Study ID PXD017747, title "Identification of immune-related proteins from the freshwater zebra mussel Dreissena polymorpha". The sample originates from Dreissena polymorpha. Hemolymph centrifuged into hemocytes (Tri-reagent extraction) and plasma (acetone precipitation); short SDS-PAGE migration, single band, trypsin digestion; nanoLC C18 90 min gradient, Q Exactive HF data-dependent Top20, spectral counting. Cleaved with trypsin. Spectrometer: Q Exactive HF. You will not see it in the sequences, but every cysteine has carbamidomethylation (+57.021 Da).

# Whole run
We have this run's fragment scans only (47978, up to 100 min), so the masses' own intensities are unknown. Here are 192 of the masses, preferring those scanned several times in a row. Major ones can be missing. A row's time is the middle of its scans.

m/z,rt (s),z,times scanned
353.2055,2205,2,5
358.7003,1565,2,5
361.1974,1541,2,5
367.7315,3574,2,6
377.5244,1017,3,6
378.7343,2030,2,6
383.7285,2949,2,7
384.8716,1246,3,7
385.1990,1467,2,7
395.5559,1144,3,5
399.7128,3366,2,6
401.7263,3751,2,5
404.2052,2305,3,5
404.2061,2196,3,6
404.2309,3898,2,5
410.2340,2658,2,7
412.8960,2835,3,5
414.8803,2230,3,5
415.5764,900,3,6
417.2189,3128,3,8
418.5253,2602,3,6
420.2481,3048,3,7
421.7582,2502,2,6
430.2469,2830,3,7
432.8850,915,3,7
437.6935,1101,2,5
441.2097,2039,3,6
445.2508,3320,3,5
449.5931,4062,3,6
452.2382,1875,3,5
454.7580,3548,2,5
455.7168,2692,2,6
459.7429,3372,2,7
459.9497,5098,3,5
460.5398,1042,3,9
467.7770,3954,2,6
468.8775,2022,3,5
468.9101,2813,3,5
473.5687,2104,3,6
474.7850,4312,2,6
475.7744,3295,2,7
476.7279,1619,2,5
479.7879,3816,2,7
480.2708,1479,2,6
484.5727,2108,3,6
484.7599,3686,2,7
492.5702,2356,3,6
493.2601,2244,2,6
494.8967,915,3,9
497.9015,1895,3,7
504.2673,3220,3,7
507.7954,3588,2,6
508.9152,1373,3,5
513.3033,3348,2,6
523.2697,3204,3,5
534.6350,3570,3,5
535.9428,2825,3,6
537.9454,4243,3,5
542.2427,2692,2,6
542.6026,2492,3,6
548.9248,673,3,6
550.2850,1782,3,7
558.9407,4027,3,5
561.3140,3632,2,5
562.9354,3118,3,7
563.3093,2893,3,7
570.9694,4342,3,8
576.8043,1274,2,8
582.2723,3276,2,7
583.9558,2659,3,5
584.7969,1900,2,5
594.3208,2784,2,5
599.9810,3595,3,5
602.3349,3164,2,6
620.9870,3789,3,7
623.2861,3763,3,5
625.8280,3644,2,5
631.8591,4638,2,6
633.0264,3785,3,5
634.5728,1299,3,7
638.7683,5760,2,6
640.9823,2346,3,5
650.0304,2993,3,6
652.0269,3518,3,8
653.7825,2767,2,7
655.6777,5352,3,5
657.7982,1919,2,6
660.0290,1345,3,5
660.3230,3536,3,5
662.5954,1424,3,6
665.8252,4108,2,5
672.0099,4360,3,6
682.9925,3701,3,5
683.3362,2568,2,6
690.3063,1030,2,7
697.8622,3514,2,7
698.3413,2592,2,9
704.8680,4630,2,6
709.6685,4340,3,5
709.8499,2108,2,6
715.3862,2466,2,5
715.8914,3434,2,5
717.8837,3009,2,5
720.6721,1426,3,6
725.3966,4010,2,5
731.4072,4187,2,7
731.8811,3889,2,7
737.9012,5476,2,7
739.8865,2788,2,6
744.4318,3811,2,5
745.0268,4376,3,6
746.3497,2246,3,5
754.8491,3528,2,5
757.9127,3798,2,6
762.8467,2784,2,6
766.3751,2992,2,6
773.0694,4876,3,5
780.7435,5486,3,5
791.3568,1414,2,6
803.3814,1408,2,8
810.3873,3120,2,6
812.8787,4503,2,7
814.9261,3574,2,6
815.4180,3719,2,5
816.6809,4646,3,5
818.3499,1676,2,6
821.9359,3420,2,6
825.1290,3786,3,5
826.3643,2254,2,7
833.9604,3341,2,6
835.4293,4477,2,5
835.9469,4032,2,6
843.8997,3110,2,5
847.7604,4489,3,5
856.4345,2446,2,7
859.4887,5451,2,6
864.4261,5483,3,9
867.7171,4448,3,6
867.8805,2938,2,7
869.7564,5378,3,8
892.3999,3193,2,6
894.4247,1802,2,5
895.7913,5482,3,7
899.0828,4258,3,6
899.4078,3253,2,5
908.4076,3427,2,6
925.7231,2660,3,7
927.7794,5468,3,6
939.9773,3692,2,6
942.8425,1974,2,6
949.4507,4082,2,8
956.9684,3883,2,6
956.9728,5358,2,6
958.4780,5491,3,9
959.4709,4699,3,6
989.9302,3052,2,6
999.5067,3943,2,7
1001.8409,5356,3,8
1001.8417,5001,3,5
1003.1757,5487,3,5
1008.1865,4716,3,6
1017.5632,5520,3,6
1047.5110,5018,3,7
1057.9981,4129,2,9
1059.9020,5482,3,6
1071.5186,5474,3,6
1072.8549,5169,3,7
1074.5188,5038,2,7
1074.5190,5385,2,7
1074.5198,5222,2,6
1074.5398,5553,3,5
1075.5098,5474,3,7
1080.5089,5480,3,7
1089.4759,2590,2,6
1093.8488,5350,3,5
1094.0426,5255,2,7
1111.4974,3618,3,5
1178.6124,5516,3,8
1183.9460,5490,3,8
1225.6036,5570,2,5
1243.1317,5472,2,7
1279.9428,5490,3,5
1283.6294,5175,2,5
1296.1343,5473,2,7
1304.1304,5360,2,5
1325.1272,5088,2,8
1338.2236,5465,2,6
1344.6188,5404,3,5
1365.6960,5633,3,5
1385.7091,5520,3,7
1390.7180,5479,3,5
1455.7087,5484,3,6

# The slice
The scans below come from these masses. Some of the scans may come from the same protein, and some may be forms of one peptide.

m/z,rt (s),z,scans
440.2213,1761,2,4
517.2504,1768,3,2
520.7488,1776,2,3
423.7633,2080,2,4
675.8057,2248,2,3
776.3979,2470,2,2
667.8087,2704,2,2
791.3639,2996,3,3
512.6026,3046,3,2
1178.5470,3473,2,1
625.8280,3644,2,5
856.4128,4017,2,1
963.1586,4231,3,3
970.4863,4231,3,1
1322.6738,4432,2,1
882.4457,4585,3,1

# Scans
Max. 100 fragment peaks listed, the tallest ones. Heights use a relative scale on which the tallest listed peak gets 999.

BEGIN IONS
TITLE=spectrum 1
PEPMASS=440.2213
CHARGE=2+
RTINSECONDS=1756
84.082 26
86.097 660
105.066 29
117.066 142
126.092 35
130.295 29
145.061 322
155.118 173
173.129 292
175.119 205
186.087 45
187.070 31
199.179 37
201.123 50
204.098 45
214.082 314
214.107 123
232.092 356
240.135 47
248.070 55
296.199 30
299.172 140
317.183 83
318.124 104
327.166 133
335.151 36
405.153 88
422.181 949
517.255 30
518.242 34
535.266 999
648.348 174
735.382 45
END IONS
Explained peaks: y1 +R at 175.119, y2 +C at 335.151, y3 +S at 422.181, y4 +I at 535.266, y5 +L at 648.348, y6 +S at 735.382, b2 +SG at 145.061, b3 +S at 232.092, y2-NH3 at 318.124, y3-NH3 at 405.153, y4-H2O at 517.255, y4-NH3 at 518.242, b3-H2O at 214.082, b4-H2O at 327.166, a2 at 117.066, a3 at 204.098, int SL-CO at 173.129, int SL at 201.123, int SC at 248.070, imm(L/I) at 86.097
Suggested sequence: SGSLISCR
Conf.: 99%
From: Vitellogenin domain-containing protein (DPMN_192633, A0A9D4BFA6)

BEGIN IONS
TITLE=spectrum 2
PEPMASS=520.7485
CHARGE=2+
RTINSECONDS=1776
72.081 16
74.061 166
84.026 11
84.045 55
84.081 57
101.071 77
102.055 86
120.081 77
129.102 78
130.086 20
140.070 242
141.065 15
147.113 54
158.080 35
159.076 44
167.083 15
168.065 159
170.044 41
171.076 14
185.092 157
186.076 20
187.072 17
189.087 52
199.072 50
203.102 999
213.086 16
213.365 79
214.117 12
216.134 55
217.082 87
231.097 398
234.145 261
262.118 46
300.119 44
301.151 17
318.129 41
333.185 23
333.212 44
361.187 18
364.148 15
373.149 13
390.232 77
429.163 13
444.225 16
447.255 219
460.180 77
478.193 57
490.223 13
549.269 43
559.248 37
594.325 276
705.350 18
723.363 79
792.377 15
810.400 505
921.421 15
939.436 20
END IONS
Explained peaks: y1 +K at 147.113, y2 +S at 234.145, y3 +V at 333.212, y4 +G at 390.232, y5 +G at 447.255, y6 +F at 594.325, y7 +E at 723.363, y8 +S at 810.400, y9 +E at 939.436, b2 +TE at 231.097, b3 +S at 318.129, y1-H2O at 129.102, y1-NH3 at 130.086, y2-H2O at 216.134, y7-H2O at 705.350, y8-H2O at 792.377, y9-H2O at 921.421, b2-H2O at 213.086, b3-H2O at 300.119, b4-H2O at 429.163, a1 at 74.061, a2 at 203.102, int ES-CO at 189.087, int ES-H2O at 199.072, int GGV at 214.117, int ES at 217.082, int FGG at 262.118, int GGVS at 301.151, int FGGV at 361.187, int SEF at 364.148, imm(V) at 72.081, imm(E-H2O) at 84.045, imm(K-NH3) at 84.081, imm(E) at 102.055, imm(F) at 120.081
Suggested sequence: TESEFGGVSK
Conf.: 99%
From: Vitellogenin domain-containing protein (DPMN_192633, A0A9D4BFA6)

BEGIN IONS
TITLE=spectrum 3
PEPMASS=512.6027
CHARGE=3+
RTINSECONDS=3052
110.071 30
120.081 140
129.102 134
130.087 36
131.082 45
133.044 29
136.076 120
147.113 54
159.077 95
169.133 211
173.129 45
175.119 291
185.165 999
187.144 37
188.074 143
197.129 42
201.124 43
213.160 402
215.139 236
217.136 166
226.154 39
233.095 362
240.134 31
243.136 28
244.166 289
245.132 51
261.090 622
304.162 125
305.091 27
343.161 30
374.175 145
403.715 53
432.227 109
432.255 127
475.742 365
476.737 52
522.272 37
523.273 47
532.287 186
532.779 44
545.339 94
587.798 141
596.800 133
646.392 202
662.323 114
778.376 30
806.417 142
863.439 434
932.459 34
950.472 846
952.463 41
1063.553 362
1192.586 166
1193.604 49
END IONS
Explained peaks: y1 +R at 175.119, y2 +E at 304.162, y3 +K at 432.255, y4 +L at 545.339, y5 +T at 646.392, y6 +C at 806.417, y6²⁺ at 403.715, y7 +G at 863.439, y7²⁺ at 432.227, y8 +S at 950.472, y8²⁺ at 475.742, y9 +L at 1063.553, y9²⁺ at 532.287, y10 +E at 1192.586, y10²⁺ at 596.800, y11²⁺ +M at 662.323, b2 +VL at 213.160, y8-H2O at 932.459, y9-H2O²⁺ at 523.273, y10-H2O²⁺ at 587.798, a2 at 185.165, int LS-CO at 173.129, int TL-CO at 187.144, int TL-H2O at 197.129, int LS at 201.124, int TL at 215.139, int LM-CO at 217.136, int ME-CO at 233.095, int EL at 243.136, int LM at 245.132, int ME at 261.090, int SGC at 305.091, int LME at 374.175, imm(C(cam)) at 133.044
Suggested sequence: VLMELSGCTLKER
Conf.: 99%
From: Vitellogenin domain-containing protein (DPMN_192633, A0A9D4BFA6)

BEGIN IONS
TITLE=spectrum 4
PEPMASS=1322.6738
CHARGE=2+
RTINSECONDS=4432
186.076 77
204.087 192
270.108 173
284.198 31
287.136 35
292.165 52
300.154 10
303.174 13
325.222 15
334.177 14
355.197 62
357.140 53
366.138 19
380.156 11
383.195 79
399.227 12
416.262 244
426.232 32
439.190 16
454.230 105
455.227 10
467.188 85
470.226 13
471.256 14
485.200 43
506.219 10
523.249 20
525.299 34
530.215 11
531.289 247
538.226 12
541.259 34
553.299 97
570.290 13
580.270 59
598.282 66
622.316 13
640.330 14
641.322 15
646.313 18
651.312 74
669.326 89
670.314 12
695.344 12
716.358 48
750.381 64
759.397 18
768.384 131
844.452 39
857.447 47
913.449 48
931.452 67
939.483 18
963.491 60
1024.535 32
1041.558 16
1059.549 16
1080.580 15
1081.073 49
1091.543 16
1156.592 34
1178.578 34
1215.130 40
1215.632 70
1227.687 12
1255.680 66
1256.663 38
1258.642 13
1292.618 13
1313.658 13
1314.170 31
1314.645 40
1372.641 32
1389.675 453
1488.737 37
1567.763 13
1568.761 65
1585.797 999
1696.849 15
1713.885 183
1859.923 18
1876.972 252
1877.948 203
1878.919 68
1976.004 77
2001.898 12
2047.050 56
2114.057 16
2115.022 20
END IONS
Explained peaks: y2 +QR at 303.174, y3 +L at 416.262, y4 +D at 531.289, y5 +D at 646.313, y6 +L at 759.397, y8 +GF at 963.491, y9 +Q at 1091.543, y10 +S at 1178.578, y11 +N at 1292.618, y12 +P at 1389.675, y12²⁺ at 695.344, y13 +V at 1488.737, y14 +P at 1585.797, y15 +K at 1713.885, y15²⁺ at 857.447, y16 +Y at 1876.972, y17 +V at 1976.004, y18 +A at 2047.050, y19²⁺ +I at 1080.580, y22²⁺ +PGD at 1215.130, y23²⁺ +S at 1258.642, b6 at 485.200, b7 +I at 598.282, b8 +A at 669.326, b9 +V at 768.384, b10 +Y at 931.452, b11 +K at 1059.549, b12 +P at 1156.592, b13 +V at 1255.680, b21 at 2114.057, y12-NH3 at 1372.641, y14-H2O at 1567.763, y14-NH3 at 1568.761, y15-NH3 at 1696.849, y16-NH3 at 1859.923, b6-H2O at 467.188, b7-H2O at 580.270, b8-H2O at 651.312, b9-H2O at 750.381, b10-H2O at 913.449, b12-NH3²⁺ at 570.290, a8 at 641.322, precursor-H2O²⁺ at 1313.658, precursor-NH3²⁺ at 1314.170, int PGD at 270.108, int IAV at 284.198, int YK at 292.165, int DIA at 300.154, int KPV at 325.222, int AVY at 334.177, int SPGD at 357.140, int PGDI at 383.195, int DIAV at 399.227, int PGDIA at 454.230, int PGDIAV at 553.299, y22²⁺ M+1 at 1215.632
Suggested sequence: GASPGDIAVYKPVPNSQGFLDDLQR
Conf.: 99%
From: Vitellogenin domain-containing protein (DPMN_192633, A0A9D4BFA6)

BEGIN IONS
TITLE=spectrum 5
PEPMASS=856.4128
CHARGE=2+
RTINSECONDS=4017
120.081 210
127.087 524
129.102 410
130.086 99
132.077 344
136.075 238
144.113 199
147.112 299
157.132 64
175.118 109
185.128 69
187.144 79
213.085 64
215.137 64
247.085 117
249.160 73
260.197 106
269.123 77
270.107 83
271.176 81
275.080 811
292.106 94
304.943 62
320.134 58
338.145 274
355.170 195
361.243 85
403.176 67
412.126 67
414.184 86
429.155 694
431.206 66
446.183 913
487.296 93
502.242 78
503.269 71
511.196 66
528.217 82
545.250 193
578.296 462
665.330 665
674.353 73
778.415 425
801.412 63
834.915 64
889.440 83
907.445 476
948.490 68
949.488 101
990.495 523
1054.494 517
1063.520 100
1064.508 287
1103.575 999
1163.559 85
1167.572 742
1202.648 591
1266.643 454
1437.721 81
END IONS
Explained peaks: y1 +K at 147.112, y2 +L at 260.197, y3 +T at 361.243, y5 +GC at 578.296, y6 +S at 665.330, y7 +L at 778.415, y8 +E at 907.445, y9 +M(ox) at 1054.494, y10 +L at 1167.572, y11 +V at 1266.643, b2 +NC at 275.080, b3 +K(carb) at 446.183, b4 +V at 545.250, y1-H2O at 129.102, y1-NH3 at 130.086, y4-H2O at 503.269, y8-H2O at 889.440, y9-CH4SO at 990.495, y10-CH4SO at 1103.575, y11-CH4SO at 1202.648, b3-NH3 at 429.155, b4-NH3 at 528.217, a2 at 247.085, int TL-CO at 187.144, int TL at 215.137, int K(carb)V at 271.176, int CK(carb)V at 431.206
Suggested sequence: NCK(carb)VLM(ox)ELSGCTLK
Conf.: 90%
From: Vitellogenin domain-containing protein (DPMN_192633, A0A9D4BFA6)

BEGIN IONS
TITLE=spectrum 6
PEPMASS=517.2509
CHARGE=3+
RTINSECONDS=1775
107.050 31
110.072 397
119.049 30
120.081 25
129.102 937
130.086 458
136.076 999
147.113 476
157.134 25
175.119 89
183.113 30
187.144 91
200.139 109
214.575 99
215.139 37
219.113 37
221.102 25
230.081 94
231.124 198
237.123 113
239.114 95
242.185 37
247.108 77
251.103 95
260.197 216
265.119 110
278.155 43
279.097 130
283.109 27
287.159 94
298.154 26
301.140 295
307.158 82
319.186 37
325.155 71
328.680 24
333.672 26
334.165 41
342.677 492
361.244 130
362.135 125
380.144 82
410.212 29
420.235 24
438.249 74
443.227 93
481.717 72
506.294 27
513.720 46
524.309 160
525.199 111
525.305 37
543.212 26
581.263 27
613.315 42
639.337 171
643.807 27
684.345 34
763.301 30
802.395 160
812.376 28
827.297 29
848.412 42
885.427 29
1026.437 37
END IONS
Explained peaks: y1 +K at 147.113, y2 +I at 260.197, y3 +T at 361.244, y4 +Y at 524.309, y5 +D at 639.337, y6 +Y at 802.395, b2 +AK at 200.139, b4 +HT at 438.249, b8 at 1026.437, b8²⁺ at 513.720, y1-H2O at 129.102, y1-NH3 at 130.086, y2-H2O at 242.185, y4-H2O at 506.294, b2-NH3 at 183.113, b3-H2O at 319.186, b4-H2O at 420.235, b6-CH4SO at 684.345, int TI-CO at 187.144, int TI at 215.139, int HT-H2O at 221.102, int TY-CO at 237.123, int HT at 239.114, int TY-H2O at 247.108, int YD-CO at 251.103, int TY at 265.119, int YD at 279.097, int DYT-H2O at 362.135, int DYT at 380.144, int YDYT at 543.212, imm(H) at 110.072, imm(Y) at 136.076
Suggested sequence: AKHTYM(ox)YDYTIK
Conf.: 99%
From: Vitellogenin domain-containing protein (DPMN_192633, A0A9D4BFA6)

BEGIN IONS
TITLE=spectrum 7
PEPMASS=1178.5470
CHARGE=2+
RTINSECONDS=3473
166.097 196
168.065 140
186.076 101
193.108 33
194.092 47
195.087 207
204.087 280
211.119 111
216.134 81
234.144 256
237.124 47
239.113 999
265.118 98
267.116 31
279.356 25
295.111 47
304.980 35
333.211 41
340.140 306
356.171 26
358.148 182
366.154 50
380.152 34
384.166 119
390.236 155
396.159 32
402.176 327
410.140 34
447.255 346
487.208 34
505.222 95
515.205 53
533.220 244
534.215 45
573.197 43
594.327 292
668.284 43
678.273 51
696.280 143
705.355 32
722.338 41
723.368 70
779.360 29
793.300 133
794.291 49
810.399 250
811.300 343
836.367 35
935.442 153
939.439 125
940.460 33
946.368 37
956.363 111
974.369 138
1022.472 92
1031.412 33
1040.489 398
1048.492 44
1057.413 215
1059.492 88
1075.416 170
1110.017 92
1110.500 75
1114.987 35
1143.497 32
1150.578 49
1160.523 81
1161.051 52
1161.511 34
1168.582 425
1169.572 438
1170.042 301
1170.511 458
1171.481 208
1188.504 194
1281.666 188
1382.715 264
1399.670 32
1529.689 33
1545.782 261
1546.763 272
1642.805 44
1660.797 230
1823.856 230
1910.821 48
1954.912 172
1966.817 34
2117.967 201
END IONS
Relative to scan 2, this peptide measures about 1315.60 Da heavier. Shared peaks include that scan's y2, y3, y4, y5, y6, y7, y8 and y9.
Explained peaks: y2 +SK at 234.144, y3 +V at 333.211, y4 +G at 390.236, y5 +G at 447.255, y6 +F at 594.327, y7 +E at 723.368, y8 +S at 810.399, y9 +E at 939.439, y10 +T at 1040.489, y11 +K at 1168.582, y12 +I at 1281.666, y13 +T at 1382.715, y14 +Y at 1545.782, y15 +D at 1660.797, y16 +Y at 1823.856, y17 +M at 1954.912, y18 +Y at 2117.967, y18²⁺ at 1059.492, y19²⁺ +T at 1110.017, b2 +HT at 239.113, b3 +Y at 402.176, b4 +M at 533.220, b5 +Y at 696.280, b6 +D at 811.300, b7 +Y at 974.369, b8 +T at 1075.416, b9 +I at 1188.504, y2-H2O at 216.134, y7-H2O at 705.355, y10-H2O at 1022.472, y11-H2O at 1150.578, y15-H2O at 1642.805, b3-H2O at 384.166, b4-H2O at 515.205, b5-H2O at 678.273, b6-H2O at 793.300, b7-H2O at 956.363, b8-H2O at 1057.413, a2 at 211.119, a4 at 505.222, a5 at 668.284, precursor-NH3²⁺ at 1170.042, int TY-CO at 237.124, int TY at 265.118, int YM-CO at 267.116, int YM at 295.111, int TYM at 396.159, int MYD at 410.140, int YMYD at 573.197
Suggested sequence: HTYMYDYTIKTESEFGGVSK
Conf.: 99%
From: Vitellogenin domain-containing protein (DPMN_192633, A0A9D4BFA6)

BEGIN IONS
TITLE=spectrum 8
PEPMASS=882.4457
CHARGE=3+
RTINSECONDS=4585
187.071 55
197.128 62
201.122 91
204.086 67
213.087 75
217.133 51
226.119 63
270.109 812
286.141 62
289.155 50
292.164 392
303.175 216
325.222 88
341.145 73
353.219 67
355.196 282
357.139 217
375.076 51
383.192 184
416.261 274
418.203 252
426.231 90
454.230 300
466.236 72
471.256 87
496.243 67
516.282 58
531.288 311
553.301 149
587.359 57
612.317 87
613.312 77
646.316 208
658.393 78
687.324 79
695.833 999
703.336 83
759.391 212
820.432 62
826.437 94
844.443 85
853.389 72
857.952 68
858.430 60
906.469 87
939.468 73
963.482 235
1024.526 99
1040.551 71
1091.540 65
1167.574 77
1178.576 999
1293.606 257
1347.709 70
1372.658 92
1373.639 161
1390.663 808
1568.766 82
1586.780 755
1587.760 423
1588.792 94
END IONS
Relative to scan 4, the neutral mass is about 0.98 Da heavier. The peaks in common include scan 4's y2, y3, y4, y5, y6, y8, y9 and y10. Moved by the same mass, divided by the ion's charge: that scan's y11 to 1293.606, y12 to 1390.663, y12²⁺ to 695.833, y14 to 1586.780, y15²⁺ to 857.952.
Explained peaks: y2 +QR at 303.175, y3 +L at 416.261, y4 +D at 531.288, y5 +D at 646.316, y6 +L at 759.391, y7 +F at 906.469, y8 +G at 963.482, y9 +Q at 1091.540, y10 +S at 1178.576, y11 +N(deam) at 1293.606, y12 +P at 1390.663, y12²⁺ at 695.833, y14 +PV at 1586.780, y15²⁺ +K at 857.952, y16²⁺ +Y at 939.468, y18²⁺ +AV at 1024.526, y12-H2O at 1372.658, y12-NH3 at 1373.639, y12-NH3²⁺ at 687.324, y14-H2O at 1568.766, int PV at 197.128, int PN(deam) at 213.087, int PGD at 270.109, int GDI at 286.141, int YK at 292.164, int KPV at 325.222, int SPGD at 357.139, int PGDI at 383.192, int PGDIA at 454.230, int PVPN(deam)S at 496.243, int PGDIAV at 553.301
Suggested sequence: GASPGDIAVYKPVPN(deam)SQGFLDDLQR
Conf.: 98%
From: Vitellogenin domain-containing protein (DPMN_192633, A0A9D4BFA6)

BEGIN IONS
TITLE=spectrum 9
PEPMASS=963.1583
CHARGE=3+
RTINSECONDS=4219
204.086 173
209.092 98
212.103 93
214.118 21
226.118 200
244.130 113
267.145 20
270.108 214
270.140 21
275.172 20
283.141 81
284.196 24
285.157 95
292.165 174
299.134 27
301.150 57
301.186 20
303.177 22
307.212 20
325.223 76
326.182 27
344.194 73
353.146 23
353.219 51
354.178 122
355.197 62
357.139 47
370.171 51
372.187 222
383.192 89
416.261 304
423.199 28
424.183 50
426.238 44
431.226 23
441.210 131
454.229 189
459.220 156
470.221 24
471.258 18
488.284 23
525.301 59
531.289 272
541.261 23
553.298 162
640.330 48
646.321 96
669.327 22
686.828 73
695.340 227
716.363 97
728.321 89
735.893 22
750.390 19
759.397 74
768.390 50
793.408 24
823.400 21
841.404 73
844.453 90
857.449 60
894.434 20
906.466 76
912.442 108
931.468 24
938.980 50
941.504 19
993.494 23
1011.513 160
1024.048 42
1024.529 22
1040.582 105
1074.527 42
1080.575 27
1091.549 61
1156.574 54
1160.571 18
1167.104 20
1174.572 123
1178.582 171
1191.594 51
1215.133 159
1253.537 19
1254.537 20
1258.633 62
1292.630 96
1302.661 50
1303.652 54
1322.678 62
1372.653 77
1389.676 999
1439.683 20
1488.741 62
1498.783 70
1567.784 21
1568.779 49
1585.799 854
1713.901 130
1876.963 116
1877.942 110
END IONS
Compared with scan 4, this peptide measures about 243.12 Da heavier. The peaks in common include scan 4's y13, y14, y15, y15²⁺, y16, y19²⁺, y22²⁺ and y23²⁺. Moved by the same mass: scan 4's b6 to 728.321 (b8 here), b7 to 841.404 (b9 here), b8 to 912.442 (b10 here), b9 to 1011.513 (b11 here), b10 to 1174.572 (b12 here).
Explained peaks: y2 +QR at 303.177, y3 +L at 416.261, y4 +D at 531.289, y5 +D at 646.321, y6 +L at 759.397, y7 +F at 906.466, y9 +QG at 1091.549, y10 +S at 1178.582, y11 +N at 1292.630, y12 +P at 1389.676, y12²⁺ at 695.340, y13 +V at 1488.741, y14 +P at 1585.799, y14²⁺ at 793.408, y15 +K at 1713.901, y15²⁺ at 857.449, y16 +Y at 1876.963, y16²⁺ at 938.980, y19²⁺ +IAV at 1080.575, y22²⁺ +PGD at 1215.133, y23²⁺ +S at 1258.633, y25²⁺ +GA at 1322.678, b2 +DK at 244.130, b3 +G at 301.150, b4 +A at 372.187, b5 +S at 459.220, b8 +PGD at 728.321, b9 +I at 841.404, b10 +A at 912.442, b11 +V at 1011.513, b12 +Y at 1174.572, b13 +K at 1302.661, b15 +PV at 1498.783, y9-NH3 at 1074.527, y10-H2O at 1160.571, y12-NH3 at 1372.653, y12-NH3²⁺ at 686.828, y14-H2O at 1567.784, y14-NH3 at 1568.779, b2-H2O at 226.118, b3-H2O at 283.141, b4-H2O at 354.178, b5-H2O at 441.210, b9-H2O at 823.400, b10-H2O at 894.434, b11-H2O at 993.494, b12-H2O at 1156.574, a4 at 344.194, a5 at 431.226, int PN at 212.103, int PGD at 270.108, int IAV at 284.196, int YK at 292.165, int PNS at 299.134, int KPV at 325.223, int SPGD at 357.139, int PGDI at 383.192, int PGDIA at 454.229, int VYKP at 488.284, int PGDIAV at 553.298
Suggested sequence: DKGASPGDIAVYKPVPNSQGFLDDLQR
Conf.: 99%
From: Vitellogenin domain-containing protein (DPMN_192633, A0A9D4BFA6)

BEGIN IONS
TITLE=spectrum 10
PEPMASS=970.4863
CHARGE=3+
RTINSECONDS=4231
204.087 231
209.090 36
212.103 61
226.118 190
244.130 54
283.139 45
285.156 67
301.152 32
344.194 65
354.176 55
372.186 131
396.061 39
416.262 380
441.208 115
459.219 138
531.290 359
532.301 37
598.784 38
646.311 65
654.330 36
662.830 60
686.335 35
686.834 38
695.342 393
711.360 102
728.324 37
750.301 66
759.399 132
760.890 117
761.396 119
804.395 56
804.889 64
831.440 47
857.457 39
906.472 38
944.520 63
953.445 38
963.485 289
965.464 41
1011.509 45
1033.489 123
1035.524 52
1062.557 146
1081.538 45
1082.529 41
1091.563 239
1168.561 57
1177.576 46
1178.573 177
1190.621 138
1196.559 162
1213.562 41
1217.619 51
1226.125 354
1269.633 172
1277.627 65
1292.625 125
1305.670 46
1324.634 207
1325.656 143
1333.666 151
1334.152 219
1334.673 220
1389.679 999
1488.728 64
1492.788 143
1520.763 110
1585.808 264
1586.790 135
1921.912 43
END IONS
Against scan 9, this peptide measures about 21.98 Da heavier. The peaks in common include scan 9's y9, y10, y11, y12, y12²⁺, y13, y14 and y15²⁺. Shifted by that mass: that scan's b8 to 750.301, b11 to 1033.489, b12 to 1196.559, b13 to 1324.634, b15 to 1520.763.
Explained peaks: y3 +LQR at 416.262, y4 +D at 531.290, y5 +D at 646.311, y6 +L at 759.399, y7 +F at 906.472, y8 +G at 963.485, y9 +Q at 1091.563, y10 +S at 1178.573, y11 +N at 1292.625, y12 +P at 1389.679, y12²⁺ at 695.342, y13 +V at 1488.728, y14 +P at 1585.808, y15²⁺ +K at 857.457, y21²⁺ at 1177.576, y22²⁺ +P at 1226.125, y23²⁺ +S at 1269.633, y25²⁺ +GA at 1333.666, b2 +DK at 244.130, b3 +G at 301.152, b4 +A at 372.186, b5 +S at 459.219, b8 +PGD(na) at 750.301, b11 +IAV at 1033.489, b12 +Y at 1196.559, b12²⁺ at 598.784, b13 +K at 1324.634, b13²⁺ at 662.830, b14²⁺ +P at 711.360, b15 +V at 1520.763, b15²⁺ at 760.890, y12-H2O²⁺ at 686.335, y12-NH3²⁺ at 686.834, y22-NH3²⁺ at 1217.619, b2-H2O at 226.118, b3-H2O at 283.139, b4-H2O at 354.176, b5-H2O at 441.208, b19-NH3²⁺ at 965.464, a4 at 344.194, a12 at 1168.561, a15 at 1492.788, int PN at 212.103, b15²⁺ M+1 at 761.396
Suggested sequence: DKGASPGDIAVYKPVPNSQGFLDDLQR with a sodium ion in place of a proton (+21.982 Da); the site is not settled
Conf.: 90%
From: Vitellogenin domain-containing protein (DPMN_192633, A0A9D4BFA6)

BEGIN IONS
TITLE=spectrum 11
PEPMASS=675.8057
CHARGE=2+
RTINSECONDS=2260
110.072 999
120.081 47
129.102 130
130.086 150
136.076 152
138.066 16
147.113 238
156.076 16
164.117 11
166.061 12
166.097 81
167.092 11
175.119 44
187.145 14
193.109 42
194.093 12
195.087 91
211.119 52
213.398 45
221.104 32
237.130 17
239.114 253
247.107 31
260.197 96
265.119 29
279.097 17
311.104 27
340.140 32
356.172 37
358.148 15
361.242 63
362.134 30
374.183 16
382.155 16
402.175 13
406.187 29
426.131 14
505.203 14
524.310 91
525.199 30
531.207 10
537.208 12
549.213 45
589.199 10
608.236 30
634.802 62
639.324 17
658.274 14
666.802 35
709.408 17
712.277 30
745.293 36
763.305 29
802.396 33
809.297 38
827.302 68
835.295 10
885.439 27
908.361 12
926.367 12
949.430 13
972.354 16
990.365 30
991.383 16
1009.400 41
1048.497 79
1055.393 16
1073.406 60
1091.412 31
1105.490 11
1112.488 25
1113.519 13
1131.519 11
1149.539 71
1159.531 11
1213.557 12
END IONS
Against scan 6, the neutral mass is about 199.13 Da lighter. The peaks in common include scan 6's y1, y2, y3, y4, y5 and y6. Shifted by that mass: scan 6's b4 to 239.114 (b2 here), b8 to 827.302 (b6 here).
Explained peaks: y1 +K at 147.113, y2 +I at 260.197, y3 +T at 361.242, y4 +Y at 524.310, y5 +D at 639.324, y6 +Y at 802.396, y7 +M(ox) at 949.430, y8 +Y at 1112.488, y9 +T at 1213.557, b2 +HT at 239.114, b3 +Y at 402.175, b4 +M(ox) at 549.213, b5 +Y at 712.277, b6 +D at 827.302, b7 +Y at 990.365, b8 +T at 1091.412, y1-H2O at 129.102, y1-NH3 at 130.086, y7-CH4SO at 885.439, y8-CH4SO at 1048.497, y9-CH4SO at 1149.539, b2-H2O at 221.104, b4-H2O at 531.207, b6-CH4SO at 763.305, b6-H2O at 809.297, b7-CH4SO at 926.367, b7-H2O at 972.354, b8-H2O at 1073.406, b8-H2O²⁺ at 537.208, a2 at 211.119, a3 at 374.183, precursor-H2O²⁺ at 666.802, int TY-H2O at 247.107, int TY at 265.119, int YD at 279.097, int YM(ox) at 311.104, int M(ox)YD at 426.131, int YM(ox)YD at 589.199, imm(H) at 110.072, imm(Y) at 136.076
Suggested sequence: HTYM(ox)YDYTIK
Conf.: 99%
From: Vitellogenin domain-containing protein (DPMN_192633, A0A9D4BFA6)

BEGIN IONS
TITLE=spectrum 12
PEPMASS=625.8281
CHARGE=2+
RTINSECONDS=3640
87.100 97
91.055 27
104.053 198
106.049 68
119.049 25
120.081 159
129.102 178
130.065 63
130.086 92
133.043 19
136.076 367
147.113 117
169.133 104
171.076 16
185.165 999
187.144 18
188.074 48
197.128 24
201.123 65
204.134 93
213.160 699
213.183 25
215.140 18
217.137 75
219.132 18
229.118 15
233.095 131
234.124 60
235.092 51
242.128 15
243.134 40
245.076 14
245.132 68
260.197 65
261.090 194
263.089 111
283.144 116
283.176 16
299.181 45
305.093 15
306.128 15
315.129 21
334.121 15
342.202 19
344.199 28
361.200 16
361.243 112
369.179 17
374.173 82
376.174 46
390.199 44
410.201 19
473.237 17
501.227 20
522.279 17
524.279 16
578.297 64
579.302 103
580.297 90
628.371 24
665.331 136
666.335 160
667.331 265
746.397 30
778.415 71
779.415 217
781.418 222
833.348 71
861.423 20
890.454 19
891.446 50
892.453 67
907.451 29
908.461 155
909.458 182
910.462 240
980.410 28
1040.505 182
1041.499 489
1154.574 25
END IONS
Relative to scan 3, the neutral mass is about 285.14 Da lighter. Shared peaks include that scan's b2. Shifted by that mass: that scan's y3 to 147.113 (y1 here), y4 to 260.197 (y2 here), y5 to 361.243 (y3 here), y7 to 578.297 (y5 here), y8 to 665.331 (y6 here).
Explained peaks: y1 +K at 147.113, y2 +L at 260.197, y3 +T at 361.243, y5 +GC at 578.297, y6 +S at 665.331, y7 +L at 778.415, y8 +E at 907.451, b2 +VL at 213.160, b3 +M at 344.199, b4 +E at 473.237, y1-H2O at 129.102, y1-NH3 at 130.086, a2 at 185.165, int SGC at 305.093, int LME at 374.173, imm(M) at 104.053, imm(C(cam)) at 133.043
Suggested sequence: VLMELSGCTLK
Conf.: 99%
From: Vitellogenin domain-containing protein (DPMN_192633, A0A9D4BFA6)

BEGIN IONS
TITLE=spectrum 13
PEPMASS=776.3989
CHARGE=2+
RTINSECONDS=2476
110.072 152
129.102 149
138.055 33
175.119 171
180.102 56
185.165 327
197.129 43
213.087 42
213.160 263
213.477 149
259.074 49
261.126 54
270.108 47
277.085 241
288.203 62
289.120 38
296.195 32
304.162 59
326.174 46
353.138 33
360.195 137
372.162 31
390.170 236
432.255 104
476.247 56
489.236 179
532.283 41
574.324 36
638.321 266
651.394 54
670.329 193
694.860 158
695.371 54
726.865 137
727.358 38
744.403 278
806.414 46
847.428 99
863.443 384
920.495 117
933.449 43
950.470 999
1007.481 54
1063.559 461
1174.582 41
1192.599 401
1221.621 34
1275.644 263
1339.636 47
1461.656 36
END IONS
Compared with scan 3, this peptide measures about 16.00 Da heavier. The peaks in common include scan 3's y2, y3, y6, y7, y8, y9, y9²⁺ and y10. Shifted by that mass, divided by the ion's charge: scan 3's y11²⁺ to 670.329.
Explained peaks: y1 +R at 175.119, y2 +E at 304.162, y3 +K at 432.255, y6 +CTL at 806.414, y7 +G at 863.443, y8 +S at 950.470, y9 +L at 1063.559, y9²⁺ at 532.283, y10 +E at 1192.599, y11 +M(ox) at 1339.636, y11²⁺ at 670.329, y12²⁺ +L at 726.865, b2 +VL at 213.160, b3 +M(ox) at 360.195, b4 +E at 489.236, y8-NH3 at 933.449, y10-H2O at 1174.582, y11-CH4SO at 1275.644, y11-CH4SO²⁺ at 638.321, y12-CH4SO²⁺ at 694.860, b3-CH4SO at 296.195, a2 at 185.165, precursor-CH4SO²⁺ at 744.403, int M(ox)E-H2O at 259.074, int LM(ox) at 261.126, int M(ox)E at 277.085, int LM(ox)E-H2O at 372.162, int LM(ox)E at 390.170
Suggested sequence: VLM(ox)ELSGCTLKER
Conf.: 99%
From: Vitellogenin domain-containing protein (DPMN_192633, A0A9D4BFA6)

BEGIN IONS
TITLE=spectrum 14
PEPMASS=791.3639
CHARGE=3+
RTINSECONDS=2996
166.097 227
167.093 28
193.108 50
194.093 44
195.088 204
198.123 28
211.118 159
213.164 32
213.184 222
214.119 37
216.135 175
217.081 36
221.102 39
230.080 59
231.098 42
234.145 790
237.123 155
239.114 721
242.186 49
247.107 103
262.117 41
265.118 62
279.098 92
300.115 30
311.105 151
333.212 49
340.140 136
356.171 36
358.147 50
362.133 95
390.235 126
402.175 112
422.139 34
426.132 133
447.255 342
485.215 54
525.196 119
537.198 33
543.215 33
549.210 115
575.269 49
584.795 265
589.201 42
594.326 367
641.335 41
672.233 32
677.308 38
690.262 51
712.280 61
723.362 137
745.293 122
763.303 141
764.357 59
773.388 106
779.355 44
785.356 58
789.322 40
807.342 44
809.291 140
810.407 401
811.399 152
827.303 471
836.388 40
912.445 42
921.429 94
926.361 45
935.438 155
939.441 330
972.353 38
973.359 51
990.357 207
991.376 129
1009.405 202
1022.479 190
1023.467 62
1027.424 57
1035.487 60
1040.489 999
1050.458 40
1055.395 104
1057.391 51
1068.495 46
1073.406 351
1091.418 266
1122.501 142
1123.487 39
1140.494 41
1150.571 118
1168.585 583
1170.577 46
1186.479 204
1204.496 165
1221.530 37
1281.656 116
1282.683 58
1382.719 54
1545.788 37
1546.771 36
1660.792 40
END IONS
Relative to scan 7, the neutral mass is about 15.99 Da heavier. Shared peaks include that scan's y8, y9, y10, y11, y12, y13, y14 and y15. Shifted by that mass: that scan's b4 to 549.210, b5 to 712.280, b6 to 827.303, b7 to 990.357, b8 to 1091.418.
Explained peaks: y2 +SK at 234.145, y3 +V at 333.212, y4 +G at 390.235, y5 +G at 447.255, y6 +F at 594.326, y7 +E at 723.362, y8 +S at 810.407, y9 +E at 939.441, y10 +T at 1040.489, y11 +K at 1168.585, y11²⁺ at 584.795, y12 +I at 1281.656, y12²⁺ at 641.335, y13 +T at 1382.719, y14 +Y at 1545.788, y14²⁺ at 773.388, y15 +D at 1660.792, y16²⁺ +Y at 912.445, b2 +HT at 239.114, b3 +Y at 402.175, b4 +M(ox) at 549.210, b5 +Y at 712.280, b6 +D at 827.303, b7 +Y at 990.357, b8 +T at 1091.418, b9 +I at 1204.496, y2-H2O at 216.135, y9-H2O at 921.429, y10-H2O at 1022.479, y10-NH3 at 1023.467, y11-H2O at 1150.571, b2-H2O at 221.102, b4-CH4SO at 485.215, b6-CH4SO at 763.303, b6-H2O at 809.291, b7-H2O at 972.353, b8-H2O at 1073.406, b8-H2O²⁺ at 537.198, b9-CH4SO at 1140.494, b9-H2O at 1186.479, a2 at 211.118, precursor-H2O³⁺ at 785.356, int GGV at 214.119, int ES at 217.081, int TE at 231.098, int TY-CO at 237.123, int IK at 242.186, int TY-H2O at 247.107, int FGG at 262.117, int TY at 265.118, int YD at 279.098, int YM(ox) at 311.105, int M(ox)YD at 426.132
Suggested sequence: HTYM(ox)YDYTIKTESEFGGVSK
Conf.: 99%
From: Vitellogenin domain-containing protein (DPMN_192633, A0A9D4BFA6)

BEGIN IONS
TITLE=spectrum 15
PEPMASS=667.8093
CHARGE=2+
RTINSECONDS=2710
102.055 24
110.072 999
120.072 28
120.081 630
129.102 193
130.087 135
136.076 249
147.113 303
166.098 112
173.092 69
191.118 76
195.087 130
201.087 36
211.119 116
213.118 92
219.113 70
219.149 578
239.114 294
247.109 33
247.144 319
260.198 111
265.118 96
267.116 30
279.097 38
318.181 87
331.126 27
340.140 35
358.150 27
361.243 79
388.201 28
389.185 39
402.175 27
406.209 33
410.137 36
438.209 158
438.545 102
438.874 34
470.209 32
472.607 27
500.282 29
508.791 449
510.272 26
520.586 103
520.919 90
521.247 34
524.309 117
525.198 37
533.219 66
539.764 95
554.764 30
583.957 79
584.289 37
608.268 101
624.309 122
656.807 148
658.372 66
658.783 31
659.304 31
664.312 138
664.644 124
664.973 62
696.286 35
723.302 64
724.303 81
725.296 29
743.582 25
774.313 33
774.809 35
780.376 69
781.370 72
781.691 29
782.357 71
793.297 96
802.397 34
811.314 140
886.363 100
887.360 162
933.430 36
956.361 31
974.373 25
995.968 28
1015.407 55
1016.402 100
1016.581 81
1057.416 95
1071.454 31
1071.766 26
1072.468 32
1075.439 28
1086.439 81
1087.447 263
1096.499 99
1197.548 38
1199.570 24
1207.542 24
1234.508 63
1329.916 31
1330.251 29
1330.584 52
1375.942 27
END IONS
Relative to scan 11, this peptide measures about 15.99 Da lighter. Shared peaks include scan 11's b2, b3, y1, y2, y3, y4 and y6. Moved by the same mass: that scan's b4 to 533.219, b5 to 696.286, b6 to 811.314, b7 to 974.373, b8 to 1075.439.
Explained peaks: y1 +K at 147.113, y2 +I at 260.198, y3 +T at 361.243, y4 +Y at 524.309, y6 +YD at 802.397, y7 +M at 933.430, y8 +Y at 1096.499, y9 +T at 1197.548, b2 +HT at 239.114, b3 +Y at 402.175, b4 +M at 533.219, b5 +Y at 696.286, b6 +D at 811.314, b7 +Y at 974.373, b8 +T at 1075.439, y1-H2O at 129.102, y1-NH3 at 130.087, b6-H2O at 793.297, b7-H2O at 956.361, b8-H2O at 1057.416, a2 at 211.119, precursor-NH3²⁺ at 659.304, int MYD at 410.137, imm(H) at 110.072, imm(Y) at 136.076
Suggested sequence: HTYMYDYTIK
Conf.: 99%
From: Vitellogenin domain-containing protein (DPMN_192633, A0A9D4BFA6)
Probable co-eluting peptide: VFAEYDSDQMK [z=2] - b2 at 247.144, b3 at 318.181, y3 at 406.209, y5 at 608.268, y6 at 723.302, y7 at 886.363, y8 at 1015.407, y9 at 1086.439

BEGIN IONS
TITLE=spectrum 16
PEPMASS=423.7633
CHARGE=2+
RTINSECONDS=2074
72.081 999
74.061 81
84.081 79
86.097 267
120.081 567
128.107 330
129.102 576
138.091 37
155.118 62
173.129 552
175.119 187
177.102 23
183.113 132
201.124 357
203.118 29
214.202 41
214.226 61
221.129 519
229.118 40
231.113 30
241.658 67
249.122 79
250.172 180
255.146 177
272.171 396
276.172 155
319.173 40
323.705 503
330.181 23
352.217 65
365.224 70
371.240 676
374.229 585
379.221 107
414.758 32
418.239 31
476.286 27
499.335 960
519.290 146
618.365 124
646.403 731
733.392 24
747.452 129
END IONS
Explained peaks: y1 +R at 175.119, y2 +P at 272.171, y3 +V at 371.240, y4 +K at 499.335, y4²⁺ at 250.172, y5 +F at 646.403, y5²⁺ at 323.705, y6 +T at 747.452, y6²⁺ at 374.229, b2 +VT at 201.124, b4 +FK at 476.286, y2-NH3 at 255.146, y4-NH3²⁺ at 241.658, y6-H2O²⁺ at 365.224, b2-H2O at 183.113, b3-H2O at 330.181, a2 at 173.129, precursor-H2O²⁺ at 414.758, int TF-CO at 221.129, int TF-H2O at 231.113, int TF at 249.122, int FK at 276.172, imm(V) at 72.081, imm(T) at 74.061, imm(K-NH3) at 84.081, imm(F) at 120.081
Suggested sequence: VTFKVPR
Conf.: 99%
From: Vitellogenin domain-containing protein (DPMN_192633, A0A9D4BFA6)

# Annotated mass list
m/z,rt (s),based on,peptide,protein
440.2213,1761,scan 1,SGSLISCR,Vitellogenin domain-containing protein (A0A9D4BFA6)
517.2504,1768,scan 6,AKHTYM(ox)YDYTIK,Vitellogenin domain-containing protein (A0A9D4BFA6)
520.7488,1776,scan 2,TESEFGGVSK,Vitellogenin domain-containing protein (A0A9D4BFA6)
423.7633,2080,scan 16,VTFKVPR,Vitellogenin domain-containing protein (A0A9D4BFA6)
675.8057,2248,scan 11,HTYM(ox)YDYTIK,Vitellogenin domain-containing protein (A0A9D4BFA6)
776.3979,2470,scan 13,VLM(ox)ELSGCTLKER,Vitellogenin domain-containing protein (A0A9D4BFA6)
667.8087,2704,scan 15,HTYMYDYTIK,Vitellogenin domain-containing protein (A0A9D4BFA6)
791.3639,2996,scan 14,HTYM(ox)YDYTIKTESEFGGVSK,Vitellogenin domain-containing protein (A0A9D4BFA6)
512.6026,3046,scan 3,VLMELSGCTLKER,Vitellogenin domain-containing protein (A0A9D4BFA6)
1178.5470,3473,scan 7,HTYMYDYTIKTESEFGGVSK,Vitellogenin domain-containing protein (A0A9D4BFA6)
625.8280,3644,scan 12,VLMELSGCTLK,Vitellogenin domain-containing protein (A0A9D4BFA6)
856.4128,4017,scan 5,NCK(carb)VLM(ox)ELSGCTLK,Vitellogenin domain-containing protein (A0A9D4BFA6)
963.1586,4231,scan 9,DKGASPGDIAVYKPVPNSQGFLDDLQR,Vitellogenin domain-containing protein (A0A9D4BFA6)
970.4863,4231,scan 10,"DKGASPGDIAVYKPVPNSQGFLDDLQR and a sodium ion in place of a proton (+21.982 Da), position not fixed by the fragments",Vitellogenin domain-containing protein (A0A9D4BFA6)
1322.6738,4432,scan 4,GASPGDIAVYKPVPNSQGFLDDLQR,Vitellogenin domain-containing protein (A0A9D4BFA6)
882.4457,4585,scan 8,GASPGDIAVYKPVPN(deam)SQGFLDDLQR,Vitellogenin domain-containing protein (A0A9D4BFA6)

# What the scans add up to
- Scans 1, 2, 3, 4, 5, 6, 7, 8, 9, 10, 11, 12, 13, 14, 15 and 16: 11 peptides of Vitellogenin domain-containing protein (DPMN_192633, A0A9D4BFA6). These scans cover residues 47-68 and 71-128 of its 1555 residues.